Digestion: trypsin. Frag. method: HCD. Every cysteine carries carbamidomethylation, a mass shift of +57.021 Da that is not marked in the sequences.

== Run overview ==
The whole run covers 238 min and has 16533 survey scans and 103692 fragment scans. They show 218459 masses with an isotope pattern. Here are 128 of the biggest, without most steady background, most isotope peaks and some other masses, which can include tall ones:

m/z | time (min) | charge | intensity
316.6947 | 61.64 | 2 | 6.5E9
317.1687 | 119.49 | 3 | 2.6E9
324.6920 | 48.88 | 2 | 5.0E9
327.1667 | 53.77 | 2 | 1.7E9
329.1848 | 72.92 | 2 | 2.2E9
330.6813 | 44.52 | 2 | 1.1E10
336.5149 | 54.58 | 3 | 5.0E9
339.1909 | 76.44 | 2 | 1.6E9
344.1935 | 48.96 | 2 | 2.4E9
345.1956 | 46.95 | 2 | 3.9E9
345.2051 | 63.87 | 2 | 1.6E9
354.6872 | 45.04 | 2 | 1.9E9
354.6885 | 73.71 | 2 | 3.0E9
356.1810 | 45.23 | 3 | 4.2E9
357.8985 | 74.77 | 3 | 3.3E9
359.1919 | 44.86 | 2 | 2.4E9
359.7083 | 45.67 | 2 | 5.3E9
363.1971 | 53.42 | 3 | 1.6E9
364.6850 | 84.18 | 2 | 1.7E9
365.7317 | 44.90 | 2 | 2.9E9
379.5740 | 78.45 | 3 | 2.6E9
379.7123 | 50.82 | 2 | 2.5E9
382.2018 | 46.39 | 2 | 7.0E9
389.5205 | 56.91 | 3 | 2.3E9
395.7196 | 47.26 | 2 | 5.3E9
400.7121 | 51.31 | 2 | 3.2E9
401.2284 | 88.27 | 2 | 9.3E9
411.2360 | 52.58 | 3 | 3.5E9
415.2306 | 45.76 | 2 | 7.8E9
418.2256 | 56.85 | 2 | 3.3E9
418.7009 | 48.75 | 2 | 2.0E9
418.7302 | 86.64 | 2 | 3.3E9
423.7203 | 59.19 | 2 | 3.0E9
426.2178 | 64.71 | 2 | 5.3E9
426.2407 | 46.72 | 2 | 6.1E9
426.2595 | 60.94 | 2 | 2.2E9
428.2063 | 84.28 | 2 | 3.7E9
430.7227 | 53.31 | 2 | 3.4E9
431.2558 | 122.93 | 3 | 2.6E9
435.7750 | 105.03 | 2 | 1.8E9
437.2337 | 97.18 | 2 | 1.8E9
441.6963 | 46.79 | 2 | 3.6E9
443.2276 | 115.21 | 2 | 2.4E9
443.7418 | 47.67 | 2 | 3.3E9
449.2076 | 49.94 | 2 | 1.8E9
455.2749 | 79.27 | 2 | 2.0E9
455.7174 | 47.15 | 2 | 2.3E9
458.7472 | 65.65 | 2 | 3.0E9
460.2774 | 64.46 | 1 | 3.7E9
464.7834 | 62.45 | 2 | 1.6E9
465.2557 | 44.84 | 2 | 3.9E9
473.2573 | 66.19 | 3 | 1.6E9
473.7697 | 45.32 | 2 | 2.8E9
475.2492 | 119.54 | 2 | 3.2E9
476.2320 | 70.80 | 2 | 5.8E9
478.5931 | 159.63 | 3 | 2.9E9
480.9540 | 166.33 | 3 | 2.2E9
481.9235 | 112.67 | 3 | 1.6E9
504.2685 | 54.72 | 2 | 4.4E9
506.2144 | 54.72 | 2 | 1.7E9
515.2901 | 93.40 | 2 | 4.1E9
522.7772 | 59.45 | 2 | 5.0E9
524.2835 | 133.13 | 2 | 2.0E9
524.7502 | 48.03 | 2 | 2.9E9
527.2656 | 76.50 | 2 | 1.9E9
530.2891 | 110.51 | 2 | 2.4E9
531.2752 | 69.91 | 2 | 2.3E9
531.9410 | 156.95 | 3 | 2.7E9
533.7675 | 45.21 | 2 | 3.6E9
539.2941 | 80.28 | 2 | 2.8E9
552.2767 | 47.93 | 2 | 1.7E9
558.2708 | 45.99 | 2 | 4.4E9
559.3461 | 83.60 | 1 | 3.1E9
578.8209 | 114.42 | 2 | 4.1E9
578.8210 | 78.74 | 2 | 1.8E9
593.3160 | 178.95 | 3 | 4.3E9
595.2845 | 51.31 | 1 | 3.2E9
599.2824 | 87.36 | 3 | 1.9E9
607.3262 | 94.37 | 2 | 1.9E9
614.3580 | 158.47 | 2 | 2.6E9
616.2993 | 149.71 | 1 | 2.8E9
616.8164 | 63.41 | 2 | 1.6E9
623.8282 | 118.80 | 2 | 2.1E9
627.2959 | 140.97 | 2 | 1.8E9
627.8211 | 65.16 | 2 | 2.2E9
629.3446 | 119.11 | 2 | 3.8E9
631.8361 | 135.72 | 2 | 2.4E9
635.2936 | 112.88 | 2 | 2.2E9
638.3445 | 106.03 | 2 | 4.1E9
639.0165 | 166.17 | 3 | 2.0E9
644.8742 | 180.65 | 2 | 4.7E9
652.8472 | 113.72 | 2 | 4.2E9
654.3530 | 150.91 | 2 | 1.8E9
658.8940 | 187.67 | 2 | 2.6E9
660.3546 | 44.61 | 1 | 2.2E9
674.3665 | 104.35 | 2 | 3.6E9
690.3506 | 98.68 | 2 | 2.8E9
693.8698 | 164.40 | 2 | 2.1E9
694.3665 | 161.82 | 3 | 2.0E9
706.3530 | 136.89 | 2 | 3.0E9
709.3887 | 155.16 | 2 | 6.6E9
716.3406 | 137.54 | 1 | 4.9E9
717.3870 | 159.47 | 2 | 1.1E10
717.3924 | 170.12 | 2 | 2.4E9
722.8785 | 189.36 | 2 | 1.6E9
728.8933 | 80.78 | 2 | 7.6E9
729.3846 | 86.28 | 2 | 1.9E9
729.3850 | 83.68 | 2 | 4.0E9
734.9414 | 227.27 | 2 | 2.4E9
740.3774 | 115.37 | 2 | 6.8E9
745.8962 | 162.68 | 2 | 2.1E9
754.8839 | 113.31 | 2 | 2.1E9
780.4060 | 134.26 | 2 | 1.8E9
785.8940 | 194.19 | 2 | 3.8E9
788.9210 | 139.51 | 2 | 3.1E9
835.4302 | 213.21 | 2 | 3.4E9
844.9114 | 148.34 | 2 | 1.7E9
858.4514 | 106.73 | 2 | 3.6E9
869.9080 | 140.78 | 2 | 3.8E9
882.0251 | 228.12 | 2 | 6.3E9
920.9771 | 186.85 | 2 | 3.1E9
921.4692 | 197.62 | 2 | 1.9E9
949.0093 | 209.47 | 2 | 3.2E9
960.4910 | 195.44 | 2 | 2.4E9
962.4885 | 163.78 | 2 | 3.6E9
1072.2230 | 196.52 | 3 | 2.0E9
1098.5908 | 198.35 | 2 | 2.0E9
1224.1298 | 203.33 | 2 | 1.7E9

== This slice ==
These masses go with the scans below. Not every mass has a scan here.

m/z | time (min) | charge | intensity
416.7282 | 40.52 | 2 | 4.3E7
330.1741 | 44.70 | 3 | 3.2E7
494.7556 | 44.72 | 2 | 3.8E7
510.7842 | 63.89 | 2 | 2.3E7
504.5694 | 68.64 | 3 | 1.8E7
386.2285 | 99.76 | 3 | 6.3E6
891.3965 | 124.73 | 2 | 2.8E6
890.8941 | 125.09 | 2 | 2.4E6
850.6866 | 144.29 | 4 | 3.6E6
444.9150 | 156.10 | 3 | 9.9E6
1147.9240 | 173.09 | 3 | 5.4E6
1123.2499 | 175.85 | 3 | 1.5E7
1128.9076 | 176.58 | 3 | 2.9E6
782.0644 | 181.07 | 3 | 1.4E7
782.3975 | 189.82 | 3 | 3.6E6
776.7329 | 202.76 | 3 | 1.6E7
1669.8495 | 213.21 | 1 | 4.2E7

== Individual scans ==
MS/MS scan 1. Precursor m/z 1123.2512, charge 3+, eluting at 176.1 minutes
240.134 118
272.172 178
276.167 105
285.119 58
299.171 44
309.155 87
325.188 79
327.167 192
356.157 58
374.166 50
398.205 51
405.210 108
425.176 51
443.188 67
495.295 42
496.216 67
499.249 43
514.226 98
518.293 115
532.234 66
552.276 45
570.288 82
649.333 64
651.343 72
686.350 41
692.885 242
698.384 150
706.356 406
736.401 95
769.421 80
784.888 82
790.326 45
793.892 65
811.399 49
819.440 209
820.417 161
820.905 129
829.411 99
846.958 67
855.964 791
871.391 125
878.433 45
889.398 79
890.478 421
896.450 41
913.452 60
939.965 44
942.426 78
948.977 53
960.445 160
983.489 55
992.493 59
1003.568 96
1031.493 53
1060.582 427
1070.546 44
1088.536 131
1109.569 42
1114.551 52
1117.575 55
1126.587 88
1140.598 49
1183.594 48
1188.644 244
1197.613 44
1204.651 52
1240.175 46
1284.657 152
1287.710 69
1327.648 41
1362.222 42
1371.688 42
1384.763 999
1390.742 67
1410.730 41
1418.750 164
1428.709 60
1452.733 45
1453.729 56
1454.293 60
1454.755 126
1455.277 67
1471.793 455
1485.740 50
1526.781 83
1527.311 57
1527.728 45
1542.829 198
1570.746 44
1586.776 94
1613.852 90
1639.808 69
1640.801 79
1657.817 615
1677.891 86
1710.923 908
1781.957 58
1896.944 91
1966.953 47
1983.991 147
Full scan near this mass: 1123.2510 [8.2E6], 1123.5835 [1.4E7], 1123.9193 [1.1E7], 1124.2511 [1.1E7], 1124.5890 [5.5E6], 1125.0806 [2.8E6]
Possible identities:
- SAASGSAGGGSVAKPVSNTAPAASPVQGIALGMIETR (prob. 0.99)
Fragment ions:
y2 276.167
y3 405.210
y4 518.293
y5 649.333
y6 706.356
y7 819.440
y8 890.478
y9 1003.568
y10 1060.582
y11 1188.644
y12 1287.710
y13 1384.763
y13^2 692.885
y14 1471.793
y14^2 736.401
y15 1542.829
y17 1710.923
y17^2 855.964
y18 1781.957
y23^2 1140.598
y24^2 1204.651
y25^2 1240.175
y30^2 1418.750
b5 374.166
b7 532.234
b11 790.326
b12 889.398
b13 960.445
b14 1088.536
b16 1284.657
b17 1371.688
b17^2 686.350
b18 1485.740
b19 1586.776
b19^2 793.892
b20 1657.817
b20^2 829.411
b22^2 913.452
b23 1896.944
b23^2 948.977
b24 1983.991
b24^2 992.493
y14-17 1454.755
y17-18^2 846.958
b5-18 356.157
b6-18 443.188
b7-18 514.226
b12-18 871.391
b13-18 942.426
b19-18^2 784.888
b20-18 1639.808
b20-17 1640.801
b20-17^2 820.905
b23-18^2 939.965
b24-17 1966.953
b24-18^2 983.489
p-17^3 1117.575
internal-APA 240.134
internal-QGI 299.171
internal-PVQ 325.188
internal-PAAS 327.167
internal-PVSN 398.205
internal-PVQGI 495.295
internal-PVSNT 499.249
internal-PVSNTA 570.288

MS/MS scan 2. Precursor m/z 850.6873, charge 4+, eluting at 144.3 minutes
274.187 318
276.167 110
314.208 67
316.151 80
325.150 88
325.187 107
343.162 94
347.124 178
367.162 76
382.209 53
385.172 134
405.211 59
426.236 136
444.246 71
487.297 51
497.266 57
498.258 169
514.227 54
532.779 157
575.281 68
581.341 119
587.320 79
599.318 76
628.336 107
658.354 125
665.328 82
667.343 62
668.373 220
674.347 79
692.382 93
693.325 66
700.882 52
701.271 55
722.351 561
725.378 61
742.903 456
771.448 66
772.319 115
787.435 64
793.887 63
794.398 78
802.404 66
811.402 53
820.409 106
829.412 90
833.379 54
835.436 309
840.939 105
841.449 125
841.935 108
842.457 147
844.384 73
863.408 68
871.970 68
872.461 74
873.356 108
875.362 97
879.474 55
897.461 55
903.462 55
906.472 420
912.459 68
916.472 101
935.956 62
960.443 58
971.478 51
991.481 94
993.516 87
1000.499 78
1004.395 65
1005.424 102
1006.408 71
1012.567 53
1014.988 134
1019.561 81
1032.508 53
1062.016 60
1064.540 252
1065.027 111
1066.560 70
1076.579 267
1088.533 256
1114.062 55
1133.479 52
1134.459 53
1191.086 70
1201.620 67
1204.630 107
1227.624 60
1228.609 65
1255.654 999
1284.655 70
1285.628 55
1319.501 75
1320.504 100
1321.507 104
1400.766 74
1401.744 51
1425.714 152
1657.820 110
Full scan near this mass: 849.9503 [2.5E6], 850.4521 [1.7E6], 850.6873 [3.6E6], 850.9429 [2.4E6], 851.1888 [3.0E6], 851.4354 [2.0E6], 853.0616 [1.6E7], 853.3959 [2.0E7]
Possible identities:
- SAASGSAGGGSVAKPVSNTAP(+15.99)AASPVQGIALGM(+15.99)IETR (prob. 0.35)
Fragment ions:
y2 276.167
y3 405.211
y5 665.328
y6 722.351
y7 835.436
y8 906.472
y9 1019.561
y10 1076.579
y11 1204.630
y13 1400.766
y13^2 700.882
y17^2 871.970
b13 960.443
b14 1088.533
b16 1284.655
b19^2 793.887
b20 1657.820
b20^2 829.412
b24^2 1000.499
b28^2 1191.086
y6-64 658.354
b7-18 514.227
b11-18 772.319
b20-18^2 820.409
b22-18^2 912.459
b24-18^2 991.481
internal-PVQ 325.187
internal-P(+15.99)AAS 343.162
internal-PVQG 382.209

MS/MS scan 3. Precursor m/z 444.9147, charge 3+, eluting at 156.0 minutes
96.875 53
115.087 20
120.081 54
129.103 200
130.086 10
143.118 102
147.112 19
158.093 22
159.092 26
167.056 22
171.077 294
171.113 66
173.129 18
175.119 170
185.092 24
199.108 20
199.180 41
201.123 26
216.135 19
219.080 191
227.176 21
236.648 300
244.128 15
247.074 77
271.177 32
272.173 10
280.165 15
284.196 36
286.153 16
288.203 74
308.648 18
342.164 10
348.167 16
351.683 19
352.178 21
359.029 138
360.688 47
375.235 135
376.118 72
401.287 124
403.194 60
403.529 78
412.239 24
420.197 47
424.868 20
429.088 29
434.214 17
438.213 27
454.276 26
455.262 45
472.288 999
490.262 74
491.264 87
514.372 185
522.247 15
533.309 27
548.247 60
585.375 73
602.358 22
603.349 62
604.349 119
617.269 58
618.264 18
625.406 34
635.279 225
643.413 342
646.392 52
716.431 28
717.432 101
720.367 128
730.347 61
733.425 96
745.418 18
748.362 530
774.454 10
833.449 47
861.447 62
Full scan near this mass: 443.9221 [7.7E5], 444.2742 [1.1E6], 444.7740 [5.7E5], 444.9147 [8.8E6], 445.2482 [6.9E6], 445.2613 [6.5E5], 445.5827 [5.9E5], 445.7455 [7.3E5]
Possible identities:
- ERFDSLLPSIR (prob. 0.99)
Fragment ions:
y1 175.119
y2 288.203
y3 375.235
y4 472.288
y4^2 236.648
y5 585.375
b2 286.153
b4 548.247
b5 635.279
b6 748.362
b7 861.447
y1-17 158.093
y2-17 271.177
y4-18 454.276
y4-17 455.262
b5-18 617.269
b6-18 730.347
a6 720.367
a7 833.449
internal-SL-28 173.129
internal-PS 185.092
internal-LL-28 199.180
internal-SL 201.123
internal-LL 227.176
F immonium 120.081
Probable second peptide in the scan: GLLLDLSR (2+, m/z 443.77): b2 171.113, b3 284.196, y4 490.262, y5 603.349, y6 716.431

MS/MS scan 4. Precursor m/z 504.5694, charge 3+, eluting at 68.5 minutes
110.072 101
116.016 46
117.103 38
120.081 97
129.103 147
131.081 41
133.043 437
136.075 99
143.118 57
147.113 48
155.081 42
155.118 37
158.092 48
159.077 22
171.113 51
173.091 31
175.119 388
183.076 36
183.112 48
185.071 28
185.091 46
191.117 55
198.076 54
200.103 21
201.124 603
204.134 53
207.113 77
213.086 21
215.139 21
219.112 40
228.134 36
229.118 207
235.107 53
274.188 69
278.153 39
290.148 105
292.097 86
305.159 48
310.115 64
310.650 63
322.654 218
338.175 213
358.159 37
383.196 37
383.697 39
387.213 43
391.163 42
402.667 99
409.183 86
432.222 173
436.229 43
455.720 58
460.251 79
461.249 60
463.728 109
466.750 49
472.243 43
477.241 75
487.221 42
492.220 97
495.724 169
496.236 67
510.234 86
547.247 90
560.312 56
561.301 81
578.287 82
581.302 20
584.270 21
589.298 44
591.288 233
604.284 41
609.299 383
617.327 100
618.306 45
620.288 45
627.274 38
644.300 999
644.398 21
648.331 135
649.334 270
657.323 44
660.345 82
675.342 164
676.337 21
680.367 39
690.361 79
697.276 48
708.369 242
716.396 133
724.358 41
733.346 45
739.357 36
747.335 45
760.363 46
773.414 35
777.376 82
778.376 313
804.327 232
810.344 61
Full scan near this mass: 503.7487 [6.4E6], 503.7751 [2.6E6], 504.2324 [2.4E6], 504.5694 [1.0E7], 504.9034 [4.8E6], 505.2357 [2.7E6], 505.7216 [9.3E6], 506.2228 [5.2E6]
Possible identities:
- GHDVTVVCPDQER (prob. 0.99)
Fragment ions:
y1 175.119
y3 432.222
y4 547.247
y5 644.300
y5^2 322.654
y6 804.327
y6^2 402.667
b3 310.115
b4 409.183
b5 510.234
b6 609.299
b7 708.369
y1-17 158.092
y5-17 627.274
b5-18 492.220
b6-18 591.288
b7-18 690.361
a6 581.302
H immonium 110.072
C(cam) immonium 133.043

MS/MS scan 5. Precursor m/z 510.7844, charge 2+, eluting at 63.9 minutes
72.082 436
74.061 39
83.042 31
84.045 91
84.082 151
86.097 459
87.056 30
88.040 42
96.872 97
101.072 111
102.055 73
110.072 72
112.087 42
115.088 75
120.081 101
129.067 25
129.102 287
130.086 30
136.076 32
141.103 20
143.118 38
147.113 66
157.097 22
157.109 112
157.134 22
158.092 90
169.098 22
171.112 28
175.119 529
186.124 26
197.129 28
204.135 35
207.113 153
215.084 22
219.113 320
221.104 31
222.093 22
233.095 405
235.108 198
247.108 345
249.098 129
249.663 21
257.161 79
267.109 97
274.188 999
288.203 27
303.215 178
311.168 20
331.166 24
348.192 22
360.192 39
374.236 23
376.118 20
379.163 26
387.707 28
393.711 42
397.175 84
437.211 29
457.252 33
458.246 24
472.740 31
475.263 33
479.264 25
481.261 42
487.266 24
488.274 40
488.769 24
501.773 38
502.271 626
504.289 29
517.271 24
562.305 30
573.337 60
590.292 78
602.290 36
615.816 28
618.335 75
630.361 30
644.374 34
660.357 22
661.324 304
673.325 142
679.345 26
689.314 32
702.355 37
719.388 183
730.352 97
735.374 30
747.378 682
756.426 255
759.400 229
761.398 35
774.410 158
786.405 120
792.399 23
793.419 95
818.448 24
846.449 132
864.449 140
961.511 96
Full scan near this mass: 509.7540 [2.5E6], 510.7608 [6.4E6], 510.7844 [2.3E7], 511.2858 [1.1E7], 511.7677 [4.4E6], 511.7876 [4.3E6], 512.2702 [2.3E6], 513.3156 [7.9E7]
Possible identities:
- RAYLNEVR (prob. 0.99)
Fragment ions:
y1 175.119
y2 274.188
y4 517.271
y5 630.361
y6 793.419
y7 864.449
b4 504.289
b5 618.335
b6 747.378
b7 846.449
y1-18 157.109
y1-17 158.092
y2-17 257.161
b4-17 487.266
b6-17 730.352
a7 818.448
p-18^2 501.773
p-17^2 502.271
internal-AY-28 207.113
internal-AY 235.108
internal-AYL 348.192
V immonium 72.082
E-18 immonium 84.045
L/I immonium 86.097
N immonium 87.056
E immonium 102.055
R-17 immonium 112.087
Y immonium 136.076

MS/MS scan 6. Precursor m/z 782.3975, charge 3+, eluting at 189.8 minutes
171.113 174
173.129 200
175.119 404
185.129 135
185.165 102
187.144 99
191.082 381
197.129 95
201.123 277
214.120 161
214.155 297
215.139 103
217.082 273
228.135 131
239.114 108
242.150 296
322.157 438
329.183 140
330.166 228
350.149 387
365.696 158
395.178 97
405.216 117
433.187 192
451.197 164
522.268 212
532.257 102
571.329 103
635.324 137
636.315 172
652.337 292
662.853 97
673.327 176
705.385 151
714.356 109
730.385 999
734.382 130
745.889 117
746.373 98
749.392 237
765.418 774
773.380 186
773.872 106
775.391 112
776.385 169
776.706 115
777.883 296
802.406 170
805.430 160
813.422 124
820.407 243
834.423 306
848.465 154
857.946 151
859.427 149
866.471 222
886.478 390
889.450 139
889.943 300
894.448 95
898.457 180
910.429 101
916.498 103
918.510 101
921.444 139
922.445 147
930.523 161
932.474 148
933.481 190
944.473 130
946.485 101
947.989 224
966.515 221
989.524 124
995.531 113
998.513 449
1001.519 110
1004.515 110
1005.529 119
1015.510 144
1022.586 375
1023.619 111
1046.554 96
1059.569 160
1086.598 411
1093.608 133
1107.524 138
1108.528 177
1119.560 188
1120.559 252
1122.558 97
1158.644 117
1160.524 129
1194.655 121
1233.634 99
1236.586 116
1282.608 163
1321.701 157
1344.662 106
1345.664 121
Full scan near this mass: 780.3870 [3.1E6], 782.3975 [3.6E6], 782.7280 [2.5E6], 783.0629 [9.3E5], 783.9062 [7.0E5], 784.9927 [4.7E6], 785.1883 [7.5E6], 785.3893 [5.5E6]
Possible identities:
- YWTVQLN(+0.98)DTHPAIAVAELM(+15.99)R (prob. 0.85)
Fragment ions:
y1 175.119
y2 322.157
y5 635.324
y6 734.382
y7 805.430
y8 918.510
y10 1086.598
y12^2 662.853
y14^2 777.883
y15^2 834.423
y16^2 898.457
y17^2 947.989
y18^2 998.513
b2 350.149
b3 451.197
y14-64^2 745.889
y16-18^2 889.450
y16-17^2 889.943
y18-64^2 966.515
b3-18 433.187
b4-18 532.257
p-18^3 776.385
p-17^3 776.706
internal-AVA 242.150
internal-TVQ 329.183

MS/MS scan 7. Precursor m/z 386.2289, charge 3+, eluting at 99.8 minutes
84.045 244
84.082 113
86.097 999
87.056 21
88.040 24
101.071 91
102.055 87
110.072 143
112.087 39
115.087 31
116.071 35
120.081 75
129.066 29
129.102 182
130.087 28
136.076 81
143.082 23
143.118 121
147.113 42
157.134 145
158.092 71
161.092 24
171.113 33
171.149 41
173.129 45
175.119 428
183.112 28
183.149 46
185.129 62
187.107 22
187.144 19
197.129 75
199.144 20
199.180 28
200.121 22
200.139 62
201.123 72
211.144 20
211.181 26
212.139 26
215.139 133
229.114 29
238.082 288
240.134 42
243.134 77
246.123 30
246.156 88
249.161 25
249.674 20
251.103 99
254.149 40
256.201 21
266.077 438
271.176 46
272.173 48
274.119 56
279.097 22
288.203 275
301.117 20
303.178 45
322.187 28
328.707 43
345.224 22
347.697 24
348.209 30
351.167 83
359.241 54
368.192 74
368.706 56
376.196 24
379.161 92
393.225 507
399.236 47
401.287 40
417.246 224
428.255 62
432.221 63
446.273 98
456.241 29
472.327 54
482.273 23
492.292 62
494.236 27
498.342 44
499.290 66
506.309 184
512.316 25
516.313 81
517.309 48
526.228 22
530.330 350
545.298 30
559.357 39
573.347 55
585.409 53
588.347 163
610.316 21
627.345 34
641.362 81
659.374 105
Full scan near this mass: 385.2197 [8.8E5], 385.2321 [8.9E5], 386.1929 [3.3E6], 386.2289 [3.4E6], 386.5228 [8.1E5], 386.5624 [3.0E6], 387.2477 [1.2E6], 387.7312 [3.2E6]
Possible identities:
- AKLDAQLEIR (prob. 0.99)
Fragment ions:
y1 175.119
y2 288.203
y3 417.246
y4 530.330
b2 200.139
b4 428.255
b5 499.290
b6 627.345
y1-17 158.092
y2-17 271.176
y3-18 399.236
y3-18^2 200.121
y4-18 512.316
y5-17 641.362
b2-17 183.112
b6-17 610.316
E-18 immonium 84.045
K-17 immonium 84.082
L/I immonium 86.097
D immonium 88.040
Q immonium 101.071
E immonium 102.055
R-17 immonium 112.087

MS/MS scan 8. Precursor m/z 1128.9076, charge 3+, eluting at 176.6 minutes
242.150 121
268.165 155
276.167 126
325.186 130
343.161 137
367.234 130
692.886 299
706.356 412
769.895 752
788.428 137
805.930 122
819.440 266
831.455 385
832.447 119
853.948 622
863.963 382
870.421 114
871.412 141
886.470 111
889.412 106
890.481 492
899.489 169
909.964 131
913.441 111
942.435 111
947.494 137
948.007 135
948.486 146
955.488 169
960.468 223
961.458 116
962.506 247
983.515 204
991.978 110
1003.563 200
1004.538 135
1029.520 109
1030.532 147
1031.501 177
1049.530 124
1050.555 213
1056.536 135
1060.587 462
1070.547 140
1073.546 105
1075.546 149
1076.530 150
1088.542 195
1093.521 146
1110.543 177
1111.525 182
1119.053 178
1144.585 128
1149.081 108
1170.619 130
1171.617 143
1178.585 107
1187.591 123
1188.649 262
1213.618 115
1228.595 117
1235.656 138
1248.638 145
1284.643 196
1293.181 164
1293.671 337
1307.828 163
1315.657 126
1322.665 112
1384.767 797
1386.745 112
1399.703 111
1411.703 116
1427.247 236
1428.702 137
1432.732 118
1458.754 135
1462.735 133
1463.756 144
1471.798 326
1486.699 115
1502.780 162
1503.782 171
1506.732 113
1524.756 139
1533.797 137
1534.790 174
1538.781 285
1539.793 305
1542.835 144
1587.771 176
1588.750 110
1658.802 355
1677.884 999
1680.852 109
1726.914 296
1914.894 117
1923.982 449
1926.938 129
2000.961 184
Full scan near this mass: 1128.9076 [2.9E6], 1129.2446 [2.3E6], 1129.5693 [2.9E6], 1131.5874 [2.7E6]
Against scan 1, this peptide measures about 16.97 Da heavier. Recurring here: scan 1's y8, y9, y10, y11, y13, y13^2, y14 and y15. Moved by the same mass, divided by the ion's charge: scan 1's b24 to 2000.961, y30^2 to 1427.247.
Possible identities:
- SAASGSAGGGSVAKPVSN(+0.98)TAP(+15.99)AASPVQGIALGMIETR (prob. 0.55)
Fragment ions:
y2 276.167
y6 706.356
y7 819.440
y8 890.481
y9 1003.563
y10 1060.587
y11 1188.649
y13 1384.767
y13^2 692.886
y14 1471.798
y15 1542.835
y17 1726.914
y17^2 863.963
y18^2 899.489
y30^2 1427.247
y33^2 1534.790
b12 889.412
b14 1088.542
b16 1284.643
b18 1486.699
b19 1587.771
b20 1658.802
b24 2000.961
y11-18 1170.619
y11-17 1171.617
b13-18 942.435
b22-17^2 913.441
b24-18^2 991.978
internal-GIA 242.150
internal-PVQ 325.186
internal-P(+15.99)AAS 343.161

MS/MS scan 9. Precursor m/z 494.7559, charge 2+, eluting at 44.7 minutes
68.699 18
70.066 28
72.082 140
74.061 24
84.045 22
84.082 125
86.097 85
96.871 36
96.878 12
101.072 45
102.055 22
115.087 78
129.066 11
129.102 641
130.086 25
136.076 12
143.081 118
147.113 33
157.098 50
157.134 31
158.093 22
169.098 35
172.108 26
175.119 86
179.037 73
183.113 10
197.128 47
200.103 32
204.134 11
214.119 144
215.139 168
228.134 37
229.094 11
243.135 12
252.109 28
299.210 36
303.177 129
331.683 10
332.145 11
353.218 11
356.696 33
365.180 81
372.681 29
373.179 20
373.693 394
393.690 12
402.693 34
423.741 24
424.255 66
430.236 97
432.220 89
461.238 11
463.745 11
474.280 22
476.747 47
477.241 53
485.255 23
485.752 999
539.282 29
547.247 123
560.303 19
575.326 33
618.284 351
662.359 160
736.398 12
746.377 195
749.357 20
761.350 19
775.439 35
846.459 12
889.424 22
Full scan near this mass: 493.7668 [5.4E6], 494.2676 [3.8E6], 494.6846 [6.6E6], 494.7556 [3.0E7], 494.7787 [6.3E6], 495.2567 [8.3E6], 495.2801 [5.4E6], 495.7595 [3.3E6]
Possible identities:
- EIKADEQR (prob. 0.99)
Fragment ions:
y1 175.119
y2 303.177
y3 432.220
y4 547.247
y5 618.284
y6 746.377
y6^2 373.693
y7^2 430.236
b2 243.135
y1-17 158.093
y6-17^2 365.180
b3-18 353.218
b4-18 424.255
b5-18 539.282
a1 102.055
a2 215.139
p-18^2 485.752
E-18 immonium 84.045
K-17 immonium 84.082
L/I immonium 86.097
Q immonium 101.072

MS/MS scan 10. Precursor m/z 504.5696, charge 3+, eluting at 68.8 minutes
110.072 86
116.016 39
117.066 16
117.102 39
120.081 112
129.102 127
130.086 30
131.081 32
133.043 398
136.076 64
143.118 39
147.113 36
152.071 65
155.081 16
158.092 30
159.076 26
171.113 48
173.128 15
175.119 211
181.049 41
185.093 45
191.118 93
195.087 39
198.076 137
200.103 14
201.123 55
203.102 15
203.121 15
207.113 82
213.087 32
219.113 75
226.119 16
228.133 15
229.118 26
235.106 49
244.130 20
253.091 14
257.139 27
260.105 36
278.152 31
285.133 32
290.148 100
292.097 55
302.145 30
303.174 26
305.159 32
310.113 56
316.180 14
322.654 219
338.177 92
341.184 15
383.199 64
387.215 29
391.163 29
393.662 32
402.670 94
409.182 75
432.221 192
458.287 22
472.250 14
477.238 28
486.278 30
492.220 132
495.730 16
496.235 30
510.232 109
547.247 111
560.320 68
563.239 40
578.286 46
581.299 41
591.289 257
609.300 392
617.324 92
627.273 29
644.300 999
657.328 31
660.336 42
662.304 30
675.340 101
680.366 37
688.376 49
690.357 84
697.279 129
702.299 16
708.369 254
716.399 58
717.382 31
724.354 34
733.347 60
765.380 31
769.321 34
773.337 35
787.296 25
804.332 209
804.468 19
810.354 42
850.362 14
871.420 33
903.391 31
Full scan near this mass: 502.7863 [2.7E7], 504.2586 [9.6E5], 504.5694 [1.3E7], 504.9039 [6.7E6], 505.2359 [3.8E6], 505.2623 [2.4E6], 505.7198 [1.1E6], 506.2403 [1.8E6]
Same precursor as scan 4 and at about the same time. The peaks in common include that scan's b7, y1, y3, y4, y5, y5^2, y6 and y6^2.
Possible identities:
- GHDVTVVCPDQER (prob. 0.99)
Fragment ions:
y1 175.119
y3 432.221
y4 547.247
y5 644.300
y5^2 322.654
y6 804.332
y6^2 402.670
y7 903.391
b2 195.087
b3 310.113
b4 409.182
b5 510.232
b6 609.300
b7 708.369
y1-17 158.092
y5-17 627.273
y6-18^2 393.662
b5-18 492.220
b6-18 591.289
b7-18 690.357
internal-VT-28 173.128
internal-PD-28 185.093
internal-VT 201.123
internal-PD 213.087
internal-HD 253.091
internal-VC 260.105
H immonium 110.072
C(cam) immonium 133.043

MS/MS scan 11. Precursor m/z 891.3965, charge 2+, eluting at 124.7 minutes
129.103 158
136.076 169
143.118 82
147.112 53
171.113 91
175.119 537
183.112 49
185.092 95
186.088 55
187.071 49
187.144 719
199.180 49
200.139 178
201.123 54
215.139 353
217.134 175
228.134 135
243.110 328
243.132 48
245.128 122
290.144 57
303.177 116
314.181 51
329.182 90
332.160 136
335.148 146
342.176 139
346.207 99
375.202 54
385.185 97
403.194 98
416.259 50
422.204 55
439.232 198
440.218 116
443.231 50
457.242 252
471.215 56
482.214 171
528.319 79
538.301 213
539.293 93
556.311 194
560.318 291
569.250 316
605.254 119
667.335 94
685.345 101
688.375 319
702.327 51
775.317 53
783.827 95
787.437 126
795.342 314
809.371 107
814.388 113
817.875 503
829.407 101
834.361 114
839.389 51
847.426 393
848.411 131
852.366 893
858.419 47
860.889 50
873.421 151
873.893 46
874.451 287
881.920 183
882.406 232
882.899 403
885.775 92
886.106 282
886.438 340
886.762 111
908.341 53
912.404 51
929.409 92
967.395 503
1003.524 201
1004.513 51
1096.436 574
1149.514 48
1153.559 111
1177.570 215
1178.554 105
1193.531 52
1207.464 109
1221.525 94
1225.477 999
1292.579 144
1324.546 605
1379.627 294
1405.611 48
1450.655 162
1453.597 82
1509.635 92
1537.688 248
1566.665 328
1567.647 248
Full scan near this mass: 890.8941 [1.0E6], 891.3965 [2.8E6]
Possible identities:
- TLGGQVEEDGPESFCR selected as M+1 (prob. 0.99)
Fragment ions:
y1 175.119
y2 335.148
y3 482.214
y4 569.250
y6 795.342
y7 852.366
y8 967.395
y9 1096.436
y10 1225.477
y11 1324.546
y13 1509.635
y14 1566.665
y14^2 783.827
b2 215.139
b4 329.182
b5 457.242
b6 556.311
b7 685.345
b8 814.388
b9 929.409
y7-18 834.361
y10-18 1207.464
y14-17^2 775.317
b5-18 439.232
b5-17 440.218
b6-18 538.301
b6-17 539.293
b7-18 667.335
b9-17 912.404
a2 187.144
internal-LG-28 143.118
internal-LG 171.113
internal-GQ 186.088
internal-QV-28 200.139
internal-QV 228.134
internal-GGQ 243.110
internal-GGQV 342.176

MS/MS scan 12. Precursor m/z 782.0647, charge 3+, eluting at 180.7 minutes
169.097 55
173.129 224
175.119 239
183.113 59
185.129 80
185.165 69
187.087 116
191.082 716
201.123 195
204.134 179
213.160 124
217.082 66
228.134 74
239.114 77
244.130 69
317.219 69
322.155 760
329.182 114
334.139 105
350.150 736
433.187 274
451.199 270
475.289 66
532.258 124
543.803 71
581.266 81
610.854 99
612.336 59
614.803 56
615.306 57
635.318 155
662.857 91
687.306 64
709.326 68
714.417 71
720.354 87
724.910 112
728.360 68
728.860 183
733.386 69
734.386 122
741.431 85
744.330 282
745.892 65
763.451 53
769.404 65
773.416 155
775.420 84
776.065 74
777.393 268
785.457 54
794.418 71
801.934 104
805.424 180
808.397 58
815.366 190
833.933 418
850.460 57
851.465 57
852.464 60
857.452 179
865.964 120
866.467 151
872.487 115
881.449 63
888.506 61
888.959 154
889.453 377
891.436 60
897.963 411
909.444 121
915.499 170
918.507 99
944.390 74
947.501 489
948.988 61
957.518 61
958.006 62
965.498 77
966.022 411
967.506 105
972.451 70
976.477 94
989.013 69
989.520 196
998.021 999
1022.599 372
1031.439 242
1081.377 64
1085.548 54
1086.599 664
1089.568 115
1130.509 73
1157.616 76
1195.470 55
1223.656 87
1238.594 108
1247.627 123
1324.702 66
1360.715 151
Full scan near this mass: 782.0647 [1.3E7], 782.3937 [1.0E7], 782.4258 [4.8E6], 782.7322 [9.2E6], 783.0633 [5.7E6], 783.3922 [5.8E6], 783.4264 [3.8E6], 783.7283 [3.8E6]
Relative to scan 6, the neutral mass is about 1.00 Da lighter. Recurring here: that scan's y1, y2, y5, y6, y7, y8, y10 and y12^2. Shifted by that mass, divided by the ion's charge: scan 6's y14^2 to 777.393, y15^2 to 833.933, y16^2 to 897.963, y17^2 to 947.501, y18^2 to 998.021.
Possible identities:
- YWTVQLNDTHPAIAVAELM(+15.99)R (prob. 0.99)
Fragment ions:
y1 175.119
y2 322.155
y5 635.318
y6 734.386
y7 805.424
y8 918.507
y10 1086.599
y10^2 543.803
y11 1223.656
y11^2 612.336
y12 1324.702
y12^2 662.857
y14^2 777.393
y15^2 833.933
y16^2 897.963
y17^2 947.501
y18^2 998.021
b2 350.150
b3 451.199
y7-64 741.431
y10-64 1022.599
y15-64^2 801.934
y16-64^2 865.964
y16-18^2 888.959
y16-17^2 889.453
y17-64^2 915.499
y18-64^2 966.022
y18-18^2 989.013
b3-18 433.187
b4-18 532.258
p-18^3 776.065
internal-PA 169.097
internal-TV-28 173.129
internal-TV-18 183.113
internal-AI 185.129
internal-TV 201.123
internal-DT 217.082
internal-VQ 228.134
internal-TH 239.114
internal-TVQ 329.182
y16-64^2+i 866.467

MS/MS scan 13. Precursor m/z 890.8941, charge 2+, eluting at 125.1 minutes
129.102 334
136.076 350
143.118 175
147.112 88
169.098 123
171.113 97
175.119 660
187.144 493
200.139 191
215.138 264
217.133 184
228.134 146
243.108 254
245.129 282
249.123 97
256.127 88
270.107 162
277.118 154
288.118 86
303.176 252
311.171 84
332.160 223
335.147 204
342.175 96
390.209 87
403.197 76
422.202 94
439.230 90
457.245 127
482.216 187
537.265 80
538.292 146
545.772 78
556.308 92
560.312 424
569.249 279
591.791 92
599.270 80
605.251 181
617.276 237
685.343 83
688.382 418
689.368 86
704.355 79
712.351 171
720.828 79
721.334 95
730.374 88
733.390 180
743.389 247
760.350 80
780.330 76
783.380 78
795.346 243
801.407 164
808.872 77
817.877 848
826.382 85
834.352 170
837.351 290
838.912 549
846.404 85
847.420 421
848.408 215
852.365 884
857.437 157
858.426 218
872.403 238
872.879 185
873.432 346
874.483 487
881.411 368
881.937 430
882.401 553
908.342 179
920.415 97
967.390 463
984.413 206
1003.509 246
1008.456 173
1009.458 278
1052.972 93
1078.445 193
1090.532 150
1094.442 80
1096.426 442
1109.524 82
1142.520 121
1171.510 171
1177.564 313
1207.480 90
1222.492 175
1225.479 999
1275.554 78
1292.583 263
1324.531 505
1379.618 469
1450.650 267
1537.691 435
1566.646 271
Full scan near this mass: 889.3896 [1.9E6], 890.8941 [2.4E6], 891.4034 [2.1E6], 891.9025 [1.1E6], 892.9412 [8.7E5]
Possible identities:
- TLGGQVEEDGPESFCR (prob. 0.99)
Fragment ions:
y1 175.119
y2 335.147
y3 482.216
y4 569.249
y6 795.346
y7 852.365
y8 967.390
y9 1096.426
y10 1225.479
y11 1324.531
y14 1566.646
b2 215.138
b5 457.245
b6 556.308
b7 685.343
y7-18 834.352
y10-18 1207.480
b4-18 311.171
b5-18 439.230
b6-18 538.292
a2 187.144
internal-LGG 228.134
internal-GGQ 243.108
internal-DGP 270.107
internal-GGQV 342.175

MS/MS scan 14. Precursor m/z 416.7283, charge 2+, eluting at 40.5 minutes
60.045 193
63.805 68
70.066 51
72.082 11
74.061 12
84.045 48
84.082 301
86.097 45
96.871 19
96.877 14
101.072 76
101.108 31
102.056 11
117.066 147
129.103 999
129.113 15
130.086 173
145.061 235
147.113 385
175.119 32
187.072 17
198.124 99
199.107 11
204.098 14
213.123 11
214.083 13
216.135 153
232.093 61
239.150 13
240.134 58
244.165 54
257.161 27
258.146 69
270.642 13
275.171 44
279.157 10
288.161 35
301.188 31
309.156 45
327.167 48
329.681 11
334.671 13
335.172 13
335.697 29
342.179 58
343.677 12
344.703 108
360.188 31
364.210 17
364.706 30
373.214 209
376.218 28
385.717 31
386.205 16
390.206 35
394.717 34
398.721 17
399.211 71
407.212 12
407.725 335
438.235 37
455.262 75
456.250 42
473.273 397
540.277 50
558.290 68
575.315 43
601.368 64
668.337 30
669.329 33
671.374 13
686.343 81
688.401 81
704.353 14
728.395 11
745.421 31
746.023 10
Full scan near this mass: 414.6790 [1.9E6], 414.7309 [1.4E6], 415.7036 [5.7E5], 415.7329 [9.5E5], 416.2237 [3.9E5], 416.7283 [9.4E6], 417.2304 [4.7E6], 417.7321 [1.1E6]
Possible identities:
- SGSKPTQK (prob. 0.99)
Fragment ions:
y1 147.113
y2 275.171
y3 376.218
y4 473.273
y5 601.368
y5^2 301.188
y6 688.401
y6^2 344.703
y7 745.421
y7^2 373.214
b2 145.061
b3 232.093
b4 360.188
b6 558.290
b7 686.343
b7^2 343.677
y1-18 129.103
y1-17 130.086
y2-18 257.161
y2-17 258.146
y4-18 455.262
y4-17 456.250
y6-17 671.374
y6-18^2 335.697
y7-17 728.395
y7-18^2 364.210
b3-18 214.083
b4-18 342.179
b6-18 540.277
b6-18^2 270.642
b7-18 668.337
b7-18^2 334.671
a1 60.045
a2 117.066
a3 204.098
p-18^2 407.725
internal-SK-18 198.124
internal-PT 199.107
internal-SK 216.135
internal-PTQ-18 309.156
internal-PTQ 327.167
P immonium 70.066
T immonium 74.061
Q-17 immonium 84.045
K-17 immonium 84.082
Q immonium 101.072
K immonium 101.108

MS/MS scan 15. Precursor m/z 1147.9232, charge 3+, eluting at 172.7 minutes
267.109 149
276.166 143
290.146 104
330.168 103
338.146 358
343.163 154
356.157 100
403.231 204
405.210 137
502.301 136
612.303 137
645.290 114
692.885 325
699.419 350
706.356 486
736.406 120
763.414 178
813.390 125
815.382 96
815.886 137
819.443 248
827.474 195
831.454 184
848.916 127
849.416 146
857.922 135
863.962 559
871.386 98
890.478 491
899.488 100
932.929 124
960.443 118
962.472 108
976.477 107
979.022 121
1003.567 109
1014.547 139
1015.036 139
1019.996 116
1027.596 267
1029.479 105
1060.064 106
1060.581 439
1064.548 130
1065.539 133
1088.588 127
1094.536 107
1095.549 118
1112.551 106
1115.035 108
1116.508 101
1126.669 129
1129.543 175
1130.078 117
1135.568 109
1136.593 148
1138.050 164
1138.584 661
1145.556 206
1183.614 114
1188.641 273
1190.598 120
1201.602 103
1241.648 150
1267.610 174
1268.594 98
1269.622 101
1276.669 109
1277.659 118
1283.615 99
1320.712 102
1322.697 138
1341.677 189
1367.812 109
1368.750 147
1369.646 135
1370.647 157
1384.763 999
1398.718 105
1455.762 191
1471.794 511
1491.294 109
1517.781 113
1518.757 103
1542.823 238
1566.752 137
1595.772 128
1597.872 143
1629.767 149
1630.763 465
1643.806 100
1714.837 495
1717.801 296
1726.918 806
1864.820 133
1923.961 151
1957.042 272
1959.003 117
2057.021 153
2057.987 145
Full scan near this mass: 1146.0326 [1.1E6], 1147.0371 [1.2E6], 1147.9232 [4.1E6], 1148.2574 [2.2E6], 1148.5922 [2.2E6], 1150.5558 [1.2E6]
Possible identities: not identified

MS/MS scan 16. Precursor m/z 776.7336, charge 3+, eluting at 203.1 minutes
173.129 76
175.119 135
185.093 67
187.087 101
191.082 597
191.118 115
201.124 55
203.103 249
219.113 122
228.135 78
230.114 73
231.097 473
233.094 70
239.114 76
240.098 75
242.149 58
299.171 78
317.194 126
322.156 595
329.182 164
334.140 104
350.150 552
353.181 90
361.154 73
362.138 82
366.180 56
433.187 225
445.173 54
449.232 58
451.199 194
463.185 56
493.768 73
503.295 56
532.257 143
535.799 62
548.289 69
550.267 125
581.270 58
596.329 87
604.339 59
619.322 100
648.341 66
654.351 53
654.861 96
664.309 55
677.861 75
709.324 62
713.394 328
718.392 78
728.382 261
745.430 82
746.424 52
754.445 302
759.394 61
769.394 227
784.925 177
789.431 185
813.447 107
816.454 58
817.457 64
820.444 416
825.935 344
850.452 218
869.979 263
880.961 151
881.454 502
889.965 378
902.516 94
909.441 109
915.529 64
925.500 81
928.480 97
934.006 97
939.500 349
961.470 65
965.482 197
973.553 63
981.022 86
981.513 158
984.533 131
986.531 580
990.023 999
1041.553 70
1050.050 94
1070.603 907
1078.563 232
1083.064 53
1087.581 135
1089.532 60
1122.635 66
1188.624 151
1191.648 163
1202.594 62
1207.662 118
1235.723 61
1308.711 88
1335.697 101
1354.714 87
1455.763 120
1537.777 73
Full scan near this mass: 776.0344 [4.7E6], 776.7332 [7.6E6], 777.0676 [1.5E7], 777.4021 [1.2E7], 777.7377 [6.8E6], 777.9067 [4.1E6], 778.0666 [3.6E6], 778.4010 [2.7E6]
Against scan 12, the neutral mass is about 15.99 Da lighter. Recurring here: that scan's b2, b3 and y1. Moved by the same mass: that scan's y5 to 619.322, y6 to 718.392, y7 to 789.431, y8 to 902.516, y10 to 1070.603.
Possible identities:
- YWTVQLNDTHPAIAVAELMR (prob. 0.99)
Fragment ions:
y1 175.119
y4 548.289
y5 619.322
y6 718.392
y7 789.431
y8 902.516
y9 973.553
y10 1070.603
y11 1207.662
y11^2 604.339
y12 1308.711
y12^2 654.861
y14 1537.777
y14^2 769.394
y15^2 825.935
y16^2 889.965
y17^2 939.500
y18^2 990.023
y19^2 1083.064
b2 350.150
b3 451.199
b4 550.267
y16-18^2 880.961
y16-17^2 881.454
y18-18^2 981.022
y18-17^2 981.513
b3-18 433.187
b4-18 532.257
a2 322.156
internal-TV-28 173.129
internal-TV 201.124
internal-VQ 228.135
internal-TH 239.114
internal-QL 242.149
internal-TVQ 329.182

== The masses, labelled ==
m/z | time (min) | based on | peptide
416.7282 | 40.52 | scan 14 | SGSKPTQK
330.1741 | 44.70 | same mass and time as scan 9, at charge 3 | EIKADEQR
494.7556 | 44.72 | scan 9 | EIKADEQR
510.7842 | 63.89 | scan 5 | RAYLNEVR
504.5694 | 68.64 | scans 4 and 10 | GHDVTVVCPDQER
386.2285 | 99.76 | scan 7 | AKLDAQLEIR
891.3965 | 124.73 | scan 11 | TLGGQVEEDGPESFCR selected as M+1
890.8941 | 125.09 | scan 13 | TLGGQVEEDGPESFCR
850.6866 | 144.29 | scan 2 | SAASGSAGGGSVAKPVSNTAP(+15.99)AASPVQGIALGM(+15.99)IETR (only a guess)
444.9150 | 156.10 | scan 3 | ERFDSLLPSIR
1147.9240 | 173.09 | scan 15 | no label
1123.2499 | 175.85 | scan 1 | SAASGSAGGGSVAKPVSNTAPAASPVQGIALGMIETR
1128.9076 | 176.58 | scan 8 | SAASGSAGGGSVAKPVSN(+0.98)TAP(+15.99)AASPVQGIALGMIETR (uncertain)
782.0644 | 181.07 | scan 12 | YWTVQLNDTHPAIAVAELM(+15.99)R
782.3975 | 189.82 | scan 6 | YWTVQLN(+0.98)DTHPAIAVAELM(+15.99)R
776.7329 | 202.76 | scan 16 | YWTVQLNDTHPAIAVAELMR
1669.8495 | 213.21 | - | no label